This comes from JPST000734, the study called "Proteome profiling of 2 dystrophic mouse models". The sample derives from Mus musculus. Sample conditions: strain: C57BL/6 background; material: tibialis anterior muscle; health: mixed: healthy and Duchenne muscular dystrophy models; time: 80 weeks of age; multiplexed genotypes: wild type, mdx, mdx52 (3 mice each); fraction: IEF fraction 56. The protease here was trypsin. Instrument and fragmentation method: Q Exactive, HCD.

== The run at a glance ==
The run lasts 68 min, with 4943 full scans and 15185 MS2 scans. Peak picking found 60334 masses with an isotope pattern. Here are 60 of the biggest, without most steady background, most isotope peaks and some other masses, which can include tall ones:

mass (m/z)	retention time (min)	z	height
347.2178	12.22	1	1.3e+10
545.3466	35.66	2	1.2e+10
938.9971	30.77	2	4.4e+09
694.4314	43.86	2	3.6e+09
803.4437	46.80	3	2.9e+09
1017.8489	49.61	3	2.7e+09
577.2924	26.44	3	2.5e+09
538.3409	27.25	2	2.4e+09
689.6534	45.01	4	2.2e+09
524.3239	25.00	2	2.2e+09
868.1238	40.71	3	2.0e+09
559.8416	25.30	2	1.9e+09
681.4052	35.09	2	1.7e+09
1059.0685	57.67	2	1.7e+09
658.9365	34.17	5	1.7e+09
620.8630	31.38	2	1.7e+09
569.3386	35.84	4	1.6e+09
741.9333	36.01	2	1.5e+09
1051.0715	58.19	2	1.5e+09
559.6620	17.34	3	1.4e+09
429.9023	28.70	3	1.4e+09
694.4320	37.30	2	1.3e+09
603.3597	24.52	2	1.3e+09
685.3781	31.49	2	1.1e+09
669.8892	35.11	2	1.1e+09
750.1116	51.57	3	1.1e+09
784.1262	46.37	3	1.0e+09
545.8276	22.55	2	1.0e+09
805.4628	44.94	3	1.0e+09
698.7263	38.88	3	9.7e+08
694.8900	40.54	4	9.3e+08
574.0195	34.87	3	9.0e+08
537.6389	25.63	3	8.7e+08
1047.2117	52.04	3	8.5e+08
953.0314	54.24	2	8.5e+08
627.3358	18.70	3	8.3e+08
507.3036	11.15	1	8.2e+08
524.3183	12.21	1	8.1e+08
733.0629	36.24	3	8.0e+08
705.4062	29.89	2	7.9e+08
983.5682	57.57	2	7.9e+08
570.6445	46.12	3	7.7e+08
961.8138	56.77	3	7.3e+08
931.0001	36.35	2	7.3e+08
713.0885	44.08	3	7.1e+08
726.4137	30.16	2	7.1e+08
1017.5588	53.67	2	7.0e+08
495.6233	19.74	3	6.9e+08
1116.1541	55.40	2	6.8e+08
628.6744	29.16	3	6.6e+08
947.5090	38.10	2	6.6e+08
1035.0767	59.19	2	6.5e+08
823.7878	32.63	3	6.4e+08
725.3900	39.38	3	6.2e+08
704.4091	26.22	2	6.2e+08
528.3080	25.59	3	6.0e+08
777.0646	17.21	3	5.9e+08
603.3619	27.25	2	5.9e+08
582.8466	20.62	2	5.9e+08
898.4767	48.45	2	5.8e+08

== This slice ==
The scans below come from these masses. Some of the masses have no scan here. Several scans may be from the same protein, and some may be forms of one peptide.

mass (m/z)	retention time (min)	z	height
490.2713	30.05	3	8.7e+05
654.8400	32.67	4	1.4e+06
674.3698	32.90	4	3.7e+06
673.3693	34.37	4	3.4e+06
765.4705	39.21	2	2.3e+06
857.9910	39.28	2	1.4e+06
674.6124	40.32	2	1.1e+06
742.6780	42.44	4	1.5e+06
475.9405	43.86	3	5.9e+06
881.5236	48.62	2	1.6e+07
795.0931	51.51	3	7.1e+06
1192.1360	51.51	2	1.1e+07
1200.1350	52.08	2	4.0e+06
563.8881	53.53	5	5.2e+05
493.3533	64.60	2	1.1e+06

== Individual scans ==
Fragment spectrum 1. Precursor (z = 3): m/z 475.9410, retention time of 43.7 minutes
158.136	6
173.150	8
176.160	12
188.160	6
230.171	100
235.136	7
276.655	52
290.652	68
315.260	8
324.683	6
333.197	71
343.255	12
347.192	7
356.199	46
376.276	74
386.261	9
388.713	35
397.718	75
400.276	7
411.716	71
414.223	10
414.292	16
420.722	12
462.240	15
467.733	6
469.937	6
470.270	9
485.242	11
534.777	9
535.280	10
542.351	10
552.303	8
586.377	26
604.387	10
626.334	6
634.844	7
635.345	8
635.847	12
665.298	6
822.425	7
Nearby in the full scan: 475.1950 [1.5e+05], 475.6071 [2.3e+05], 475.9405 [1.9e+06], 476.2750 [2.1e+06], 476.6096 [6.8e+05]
Candidate: [TMT6plex]-IAQLEEVK[TMT6plex], carrying a calcium ion in place of two protons (+37.947 Da) at an undetermined site
P(correct): 90%
Source protein: ATP synthase peripheral stalk subunit b, mitochondrial (Atp5pb, Q9CQQ7)
What each peak is:
- 376.276: y(1)
- 604.387: y(3)
- 343.255: b(1)
- 414.292: b(2)
- 542.351: b(3)
- 822.425: b(5)
- 586.377: y(3)-H2O
- 315.260: a(1)
- 469.937: p-H2O 3+
- 230.171: cleaved tag
- 470.270: p-H2O 3+ iso1

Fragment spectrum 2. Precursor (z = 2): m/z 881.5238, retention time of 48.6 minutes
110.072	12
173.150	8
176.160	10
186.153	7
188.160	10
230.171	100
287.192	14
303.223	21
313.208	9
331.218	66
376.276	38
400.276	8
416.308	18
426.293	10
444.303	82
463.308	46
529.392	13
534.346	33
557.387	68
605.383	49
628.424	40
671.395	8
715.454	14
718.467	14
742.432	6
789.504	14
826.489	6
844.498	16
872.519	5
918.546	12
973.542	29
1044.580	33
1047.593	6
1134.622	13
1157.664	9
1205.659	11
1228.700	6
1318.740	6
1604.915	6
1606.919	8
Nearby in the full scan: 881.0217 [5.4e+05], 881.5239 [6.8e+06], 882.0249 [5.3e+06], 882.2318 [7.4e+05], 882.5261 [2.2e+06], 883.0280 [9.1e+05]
Candidate: [TMT6plex]-TLLASEEAIAASK[TMT6plex]
P(correct): 99%
Source protein: Myomesin-1 (Myom1, Q62234)
What each peak is:
- 376.276: y(1)
- 463.308: y(2)
- 534.346: y(3)
- 605.383: y(4)
- 718.467: y(5)
- 789.504: y(6)
- 918.546: y(7)
- 1047.593: y(8)
- 1134.622: y(9)
- 1205.659: y(10)
- 1318.740: y(11)
- 331.218: b(1)
- 444.303: b(2)
- 557.387: b(3)
- 628.424: b(4)
- 715.454: b(5)
- 844.498: b(6)
- 973.542: b(7)
- 1044.580: b(8)
- 1157.664: b(9)
- 1228.700: b(10)
- 426.293: b(2)-H2O
- 826.489: b(6)-H2O
- 303.223: a(1)
- 416.308: a(2)
- 529.392: a(3)
- 872.519: p-H2O 2+
- 230.171: cleaved tag

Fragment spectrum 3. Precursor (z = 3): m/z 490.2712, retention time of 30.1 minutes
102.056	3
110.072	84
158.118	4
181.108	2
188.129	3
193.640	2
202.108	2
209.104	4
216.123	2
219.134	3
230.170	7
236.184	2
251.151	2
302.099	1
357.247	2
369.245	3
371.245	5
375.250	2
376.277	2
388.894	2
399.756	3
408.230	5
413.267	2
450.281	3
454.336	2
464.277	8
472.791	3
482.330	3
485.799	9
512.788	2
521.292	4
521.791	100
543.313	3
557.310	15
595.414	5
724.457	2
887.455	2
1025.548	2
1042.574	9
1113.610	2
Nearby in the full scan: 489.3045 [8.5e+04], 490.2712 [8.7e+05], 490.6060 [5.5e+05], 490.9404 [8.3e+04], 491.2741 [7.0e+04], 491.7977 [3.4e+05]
Candidate: [TMT6plex]-RLLEGEDAHLS
P(correct): 99%
Source protein: Keratin, type I cytoskeletal 14 (Krt14, Q61781) (or a close relative), a common contaminant
What each peak is:
- 219.134: y(2)
- 193.640: b(1) 2+
- 371.245: b(4) 2+
- 399.756: b(5) 2+
- 464.277: b(6) 2+
- 1042.574: b(7)
- 521.791: b(7) 2+
- 1113.610: b(8)
- 557.310: b(8) 2+
- 482.330: b(2)-NH3
- 595.414: b(3)-NH3
- 724.457: b(4)-NH3
- 1025.548: b(7)-NH3
- 512.788: b(7)-H2O 2+
- 181.108: int. AH-CO
- 209.104: int. AH
- 251.151: int. HL
- 302.099: int. GED
- 102.056: imm. E
- 110.072: imm. H
- 230.170: cleaved tag

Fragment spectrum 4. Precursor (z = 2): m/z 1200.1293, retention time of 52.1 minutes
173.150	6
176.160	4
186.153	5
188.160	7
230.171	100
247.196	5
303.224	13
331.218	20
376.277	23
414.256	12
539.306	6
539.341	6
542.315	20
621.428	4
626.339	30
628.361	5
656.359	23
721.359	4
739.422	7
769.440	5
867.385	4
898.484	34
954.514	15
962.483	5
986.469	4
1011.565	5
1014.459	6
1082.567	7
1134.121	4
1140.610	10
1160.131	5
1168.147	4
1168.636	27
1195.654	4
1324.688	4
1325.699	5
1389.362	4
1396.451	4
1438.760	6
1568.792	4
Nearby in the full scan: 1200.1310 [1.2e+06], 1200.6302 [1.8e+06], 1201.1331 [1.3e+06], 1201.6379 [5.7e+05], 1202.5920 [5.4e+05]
Candidate: [TMT6plex]-TM[Oxidation]QNLEIELQSQLSM[Dioxidation]K[TMT6plex]
P(correct): 90%
Source protein: Keratin, type I cytoskeletal 14 (Krt14, Q61781) (or a close relative), a common contaminant
What each peak is:
- 376.277: y(1)
- 539.306: y(2)
- 626.339: y(3)
- 739.422: y(4)
- 954.514: y(6)
- 1082.567: y(7)
- 1195.654: y(8)
- 1324.688: y(9)
- 331.218: b(1)
- 962.483: b(6)
- 414.256: b(2)-CH4SO
- 542.315: b(3)-CH4SO
- 656.359: b(4)-CH4SO
- 769.440: b(5)-CH4SO
- 898.484: b(6)-CH4SO
- 1011.565: b(7)-CH4SO
- 1140.610: b(8)-CH4SO
- 303.224: a(1)
- 230.171: cleaved tag
- 1325.699: y(9) iso1

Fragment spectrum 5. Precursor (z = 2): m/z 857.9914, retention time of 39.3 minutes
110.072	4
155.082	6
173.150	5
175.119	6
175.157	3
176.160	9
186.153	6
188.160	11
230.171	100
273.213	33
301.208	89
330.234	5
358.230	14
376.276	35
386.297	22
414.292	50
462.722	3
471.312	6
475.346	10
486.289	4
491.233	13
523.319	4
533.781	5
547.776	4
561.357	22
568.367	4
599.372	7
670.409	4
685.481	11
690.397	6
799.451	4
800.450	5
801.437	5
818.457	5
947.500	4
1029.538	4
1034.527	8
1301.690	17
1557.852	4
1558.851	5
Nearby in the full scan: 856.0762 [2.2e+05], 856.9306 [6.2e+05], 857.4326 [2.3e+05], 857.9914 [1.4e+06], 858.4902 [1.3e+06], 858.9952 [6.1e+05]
Candidate: [TMT6plex]-ALPGLSEQEGQK[TMT6plex]
P(correct): 99%
Source protein: Glypican-1 (Gpc1, Q9QZF2)
What each peak is:
- 376.276: y(1)
- 561.357: y(3)
- 690.397: y(4)
- 818.457: y(5)
- 947.500: y(6)
- 1034.527: y(7)
- 1301.690: y(10)
- 301.208: b(1)
- 414.292: b(2)
- 568.367: b(4)
- 800.450: y(5)-H2O
- 801.437: y(5)-NH3
- 273.213: a(1)
- 386.297: a(2)
- 155.082: int. PG
- 230.171: cleaved tag

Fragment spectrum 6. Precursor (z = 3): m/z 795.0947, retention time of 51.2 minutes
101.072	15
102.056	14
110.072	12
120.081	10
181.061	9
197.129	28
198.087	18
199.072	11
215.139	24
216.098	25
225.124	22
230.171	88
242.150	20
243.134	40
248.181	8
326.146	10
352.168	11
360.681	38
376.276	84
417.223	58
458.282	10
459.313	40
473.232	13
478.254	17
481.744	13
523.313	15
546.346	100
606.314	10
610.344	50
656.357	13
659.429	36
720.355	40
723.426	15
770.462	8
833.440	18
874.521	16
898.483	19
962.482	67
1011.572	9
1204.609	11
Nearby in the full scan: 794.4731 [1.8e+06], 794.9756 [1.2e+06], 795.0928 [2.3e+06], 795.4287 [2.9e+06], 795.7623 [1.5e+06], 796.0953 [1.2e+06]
Relative to scan 4, the neutral mass is about 15.98 Da lighter. Recurring here: scan 4's b(6) and y(1). Moved by the same mass: scan 4's y(2) to 523.313, y(3) to 610.344, y(4) to 723.426.
Candidate: [TMT6plex]-TM[Oxidation]QNLEIELQSQLSM[Oxidation]K[TMT6plex]
P(correct): 99%
Source protein: Keratin, type I cytoskeletal 14 (Krt14, Q61781) (or a close relative), a common contaminant
What each peak is:
- 376.276: y(1)
- 523.313: y(2)
- 610.344: y(3)
- 723.426: y(4)
- 478.254: b(2)
- 606.314: b(3)
- 720.355: b(4)
- 833.440: b(5)
- 962.482: b(6)
- 1204.609: b(8)
- 459.313: y(2)-CH4SO
- 546.346: y(3)-CH4SO
- 659.429: y(4)-CH4SO
- 874.521: y(6)-CH4SO
- 656.357: b(4)-CH4SO
- 898.483: b(6)-CH4SO
- 1011.572: b(7)-CH4SO
- 101.072: imm. Q
- 102.056: imm. E
- 230.171: cleaved tag

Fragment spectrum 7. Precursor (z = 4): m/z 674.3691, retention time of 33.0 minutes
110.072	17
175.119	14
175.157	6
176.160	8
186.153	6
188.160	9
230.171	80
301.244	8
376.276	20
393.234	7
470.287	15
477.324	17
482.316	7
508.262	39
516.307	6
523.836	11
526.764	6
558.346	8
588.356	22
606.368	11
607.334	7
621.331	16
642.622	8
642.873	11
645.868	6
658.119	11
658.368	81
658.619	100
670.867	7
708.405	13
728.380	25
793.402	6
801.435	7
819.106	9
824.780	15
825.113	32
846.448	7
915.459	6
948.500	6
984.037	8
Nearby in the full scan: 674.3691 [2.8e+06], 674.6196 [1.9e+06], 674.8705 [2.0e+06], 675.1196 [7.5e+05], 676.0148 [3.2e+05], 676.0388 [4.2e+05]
Candidate: [TMT6plex]-YDGK[TMT6plex]W[Trp->Kynurenin]EVDEM[Oxidation]K[TMT6plex]ETK[TMT6plex]
P(correct): 85%
Source protein: Calnexin (Canx, P35564)
What each peak is:
- 376.276: y(1)
- 477.324: y(2)
- 606.368: y(3)
- 482.316: y(4) 2+
- 393.234: b(1)
- 508.262: b(2)
- 621.331: b(6) 2+
- 670.867: b(7) 2+
- 728.380: b(8) 2+
- 588.356: y(3)-H2O
- 658.368: p-CH4SO 4+
- 230.171: cleaved tag
- 658.619: p-CH4SO 4+ iso1

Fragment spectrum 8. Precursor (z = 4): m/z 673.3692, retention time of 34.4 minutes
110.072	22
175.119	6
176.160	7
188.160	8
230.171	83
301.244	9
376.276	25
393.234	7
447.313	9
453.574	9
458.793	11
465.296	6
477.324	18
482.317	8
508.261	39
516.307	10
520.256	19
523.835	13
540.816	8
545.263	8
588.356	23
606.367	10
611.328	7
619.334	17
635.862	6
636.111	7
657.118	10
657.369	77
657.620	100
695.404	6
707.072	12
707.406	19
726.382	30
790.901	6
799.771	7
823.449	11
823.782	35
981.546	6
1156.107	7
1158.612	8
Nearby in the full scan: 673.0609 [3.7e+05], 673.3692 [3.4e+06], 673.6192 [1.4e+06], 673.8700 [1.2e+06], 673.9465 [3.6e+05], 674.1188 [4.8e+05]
Against scan 7, this peptide measures about 4.00 Da lighter. Shared peaks include that scan's b(1), b(2), y(1), y(2), y(3) and y(4) 2+. Moved by the same mass, divided by the ion's charge: that scan's b(6) 2+ to 619.334, b(8) 2+ to 726.382.
Candidate: [TMT6plex]-YDGK[TMT6plex]WEVDEM[Oxidation]K[TMT6plex]ETK[TMT6plex]
P(correct): 99%
Source protein: Calnexin (Canx, P35564)
What each peak is:
- 376.276: y(1)
- 477.324: y(2)
- 606.367: y(3)
- 482.317: y(4) 2+
- 393.234: b(1)
- 508.261: b(2)
- 619.334: b(6) 2+
- 726.382: b(8) 2+
- 790.901: b(9) 2+
- 588.356: y(3)-H2O
- 657.369: p-CH4SO 4+
- 230.171: cleaved tag
- 657.620: p-CH4SO 4+ iso1

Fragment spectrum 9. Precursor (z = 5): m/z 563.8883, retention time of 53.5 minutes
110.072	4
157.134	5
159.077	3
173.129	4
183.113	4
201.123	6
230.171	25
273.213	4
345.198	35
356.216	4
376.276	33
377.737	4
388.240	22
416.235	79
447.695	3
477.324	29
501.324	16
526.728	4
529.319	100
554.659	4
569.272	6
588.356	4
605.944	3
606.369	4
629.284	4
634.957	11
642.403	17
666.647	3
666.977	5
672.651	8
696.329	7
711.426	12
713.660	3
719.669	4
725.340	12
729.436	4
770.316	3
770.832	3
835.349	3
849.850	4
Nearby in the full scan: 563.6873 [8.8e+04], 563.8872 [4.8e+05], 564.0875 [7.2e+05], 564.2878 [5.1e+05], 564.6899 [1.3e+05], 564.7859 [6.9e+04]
Candidate: [TMT6plex]-DALLSALSIQNYHLEC[Carbamidomethyl]NETK[TMT6plex] + a calcium ion in place of two protons (+37.947 Da) (site open)
P(correct): 90%
Source protein: Spectrin beta chain, non-erythrocytic 1 (Sptbn1, Q62261)
What each peak is:
- 376.276: y(1)
- 477.324: y(2)
- 606.369: y(3)
- 605.944: y(12) 3+
- 634.957: y(13) 3+
- 672.651: y(14) 3+
- 696.329: y(15) 3+
- 725.340: y(16) 3+
- 345.198: b(1)
- 416.235: b(2)
- 529.319: b(3)
- 642.403: b(4)
- 729.436: b(5)
- 588.356: y(3)-H2O
- 711.426: b(5)-H2O
- 388.240: a(2)
- 501.324: a(3)
- 159.077: int. SA
- 173.129: int. LS-CO
- 183.113: int. LS-H2O
- 201.123: int. LS
- 110.072: imm. H
- 230.171: cleaved tag

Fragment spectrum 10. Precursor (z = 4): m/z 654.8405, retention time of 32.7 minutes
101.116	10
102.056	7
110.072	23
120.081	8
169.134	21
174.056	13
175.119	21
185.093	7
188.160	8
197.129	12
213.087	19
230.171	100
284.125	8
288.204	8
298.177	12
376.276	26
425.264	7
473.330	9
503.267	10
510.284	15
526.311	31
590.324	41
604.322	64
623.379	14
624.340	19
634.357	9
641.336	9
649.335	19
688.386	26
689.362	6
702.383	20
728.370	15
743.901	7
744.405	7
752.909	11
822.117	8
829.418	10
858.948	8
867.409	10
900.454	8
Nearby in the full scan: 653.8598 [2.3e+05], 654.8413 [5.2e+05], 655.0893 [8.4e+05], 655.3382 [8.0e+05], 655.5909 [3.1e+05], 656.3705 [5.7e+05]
Candidate: [TMT6plex]-GSEEW[Dioxidation]K[TMT6plex]PVTPDATSDTHLR
P(correct): 85%
Source protein: Myomesin-3 (Myom3, A2ABU4)
What each peak is:
- 175.119: y(1)
- 288.204: y(2)
- 425.264: y(3)
- 526.311: y(4)
- 641.336: y(5)
- 728.370: y(6)
- 829.418: y(7)
- 900.454: y(8)
- 503.267: b(3)
- 604.322: b(6) 2+
- 702.383: b(8) 2+
- 752.909: b(9) 2+
- 858.948: b(11) 2+
- 743.901: b(9)-H2O 2+
- 284.125: int. PDA
- 298.177: int. PVT
- 102.056: imm. E
- 110.072: imm. H
- 230.171: cleaved tag
- 744.405: b(9)-H2O 2+ iso1

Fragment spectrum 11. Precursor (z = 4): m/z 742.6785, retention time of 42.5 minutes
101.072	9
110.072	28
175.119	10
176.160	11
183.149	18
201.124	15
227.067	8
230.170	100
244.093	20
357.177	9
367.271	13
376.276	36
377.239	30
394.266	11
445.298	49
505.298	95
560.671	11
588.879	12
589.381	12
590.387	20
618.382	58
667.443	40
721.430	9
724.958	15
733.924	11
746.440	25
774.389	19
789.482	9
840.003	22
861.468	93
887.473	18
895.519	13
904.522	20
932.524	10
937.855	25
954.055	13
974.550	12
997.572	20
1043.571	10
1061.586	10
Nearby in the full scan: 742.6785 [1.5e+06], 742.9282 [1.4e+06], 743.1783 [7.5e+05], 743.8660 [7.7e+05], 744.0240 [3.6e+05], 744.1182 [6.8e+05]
Candidate: [TMT6plex]-FQIQDISVETEDNK[TMT6plex]EK[TMT6plex]K[TMT6plex]
P(correct): 99%
Source protein: Spectrin beta chain, non-erythrocytic 1 (Sptbn1, Q62261)
What each peak is:
- 376.276: y(1)
- 367.271: y(2) 2+
- 667.443: y(5) 2+
- 445.298: y(5) 3+
- 724.958: y(6) 2+
- 789.482: y(7) 2+
- 840.003: y(8) 2+
- 904.522: y(9) 2+
- 954.055: y(10) 2+
- 997.572: y(11) 2+
- 377.239: b(1)
- 505.298: b(2)
- 618.382: b(3)
- 746.440: b(4)
- 861.468: b(5)
- 974.550: b(6)
- 1061.586: b(7)
- 895.519: y(9)-H2O 2+
- 1043.571: b(7)-H2O
- 590.387: a(3)
- 201.124: int. IS
- 244.093: int. QD
- 357.177: int. IQD
- 101.072: imm. Q
- 230.170: cleaved tag

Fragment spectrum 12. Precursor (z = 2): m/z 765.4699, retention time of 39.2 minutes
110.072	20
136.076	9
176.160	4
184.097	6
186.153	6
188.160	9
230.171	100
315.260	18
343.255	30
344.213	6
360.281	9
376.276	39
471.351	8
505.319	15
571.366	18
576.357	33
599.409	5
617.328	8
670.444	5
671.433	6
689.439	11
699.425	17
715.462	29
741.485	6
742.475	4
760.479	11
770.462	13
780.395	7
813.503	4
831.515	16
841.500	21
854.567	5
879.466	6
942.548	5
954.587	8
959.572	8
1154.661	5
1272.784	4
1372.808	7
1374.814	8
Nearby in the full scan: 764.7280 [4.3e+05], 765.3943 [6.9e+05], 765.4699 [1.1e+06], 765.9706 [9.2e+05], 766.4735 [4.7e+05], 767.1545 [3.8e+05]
Candidate: [TMT6plex]-LK[Succinyl]QAAIAEK[TMT6plex]
P(correct): 90%
Source protein: Myomesin-1 (Myom1, Q62234)
What each peak is:
- 376.276: y(1)
- 505.319: y(2)
- 576.357: y(3)
- 689.439: y(4)
- 760.479: y(5)
- 831.515: y(6)
- 959.572: y(7)
- 343.255: b(1)
- 571.366: b(2)
- 699.425: b(3)
- 770.462: b(4)
- 841.500: b(5)
- 954.587: b(6)
- 1154.661: b(8)
- 813.503: y(6)-H2O
- 942.548: y(7)-NH3
- 315.260: a(1)
- 671.433: a(3)
- 230.171: cleaved tag

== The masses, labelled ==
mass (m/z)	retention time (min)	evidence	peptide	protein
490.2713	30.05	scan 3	[TMT6plex]-RLLEGEDAHLS	Krt14 (or a close relative), a contaminant
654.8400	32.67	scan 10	[TMT6plex]-GSEEW[Dioxidation]K[TMT6plex]PVTPDATSDTHLR	Myom3
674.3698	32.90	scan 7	[TMT6plex]-YDGK[TMT6plex]W[Trp->Kynurenin]EVDEM[Oxidation]K[TMT6plex]ETK[TMT6plex]	Canx
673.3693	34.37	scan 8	[TMT6plex]-YDGK[TMT6plex]WEVDEM[Oxidation]K[TMT6plex]ETK[TMT6plex]	Canx
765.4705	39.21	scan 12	[TMT6plex]-LK[Succinyl]QAAIAEK[TMT6plex]	Myom1
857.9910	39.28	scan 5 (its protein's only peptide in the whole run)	[TMT6plex]-ALPGLSEQEGQK[TMT6plex]	Gpc1 (rests on one peptide)
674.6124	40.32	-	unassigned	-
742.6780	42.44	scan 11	[TMT6plex]-FQIQDISVETEDNK[TMT6plex]EK[TMT6plex]K[TMT6plex]	Sptbn1
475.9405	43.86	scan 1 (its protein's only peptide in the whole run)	[TMT6plex]-IAQLEEVK[TMT6plex], carrying a calcium ion in place of two protons (+37.947 Da) at an undetermined site	Atp5pb (rests on one peptide)
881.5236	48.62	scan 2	[TMT6plex]-TLLASEEAIAASK[TMT6plex]	Myom1
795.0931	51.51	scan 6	[TMT6plex]-TM[Oxidation]QNLEIELQSQLSM[Oxidation]K[TMT6plex]	Krt14 (or a close relative), a contaminant
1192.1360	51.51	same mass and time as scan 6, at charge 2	[TMT6plex]-TM[Oxidation]QNLEIELQSQLSM[Oxidation]K[TMT6plex]	Krt14 (or a close relative), a contaminant
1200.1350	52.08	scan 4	[TMT6plex]-TM[Oxidation]QNLEIELQSQLSM[Dioxidation]K[TMT6plex]	Krt14 (or a close relative), a contaminant
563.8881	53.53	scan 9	[TMT6plex]-DALLSALSIQNYHLEC[Carbamidomethyl]NETK[TMT6plex] with a calcium ion in place of two protons (+37.947 Da); the site is not settled	Sptbn1
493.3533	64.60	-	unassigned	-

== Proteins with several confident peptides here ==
- Scans 2 and 12: 2 peptides of Myomesin-1 (Myom1, Q62234). These scans cover residues 181-193 and 1543-1551 of its 1667 residues.
- Scans 3, 4 and 6: 2 peptides of Keratin, type I cytoskeletal 14 (Krt14, Q61781), a common contaminant. These scans cover residues 343-358 and 423-433 of its 484 residues.
- Scans 9 and 11: 2 peptides of Spectrin beta chain, non-erythrocytic 1 (Sptbn1, Q62261). These scans cover residues 157-173 and 949-968 of its 2363 residues.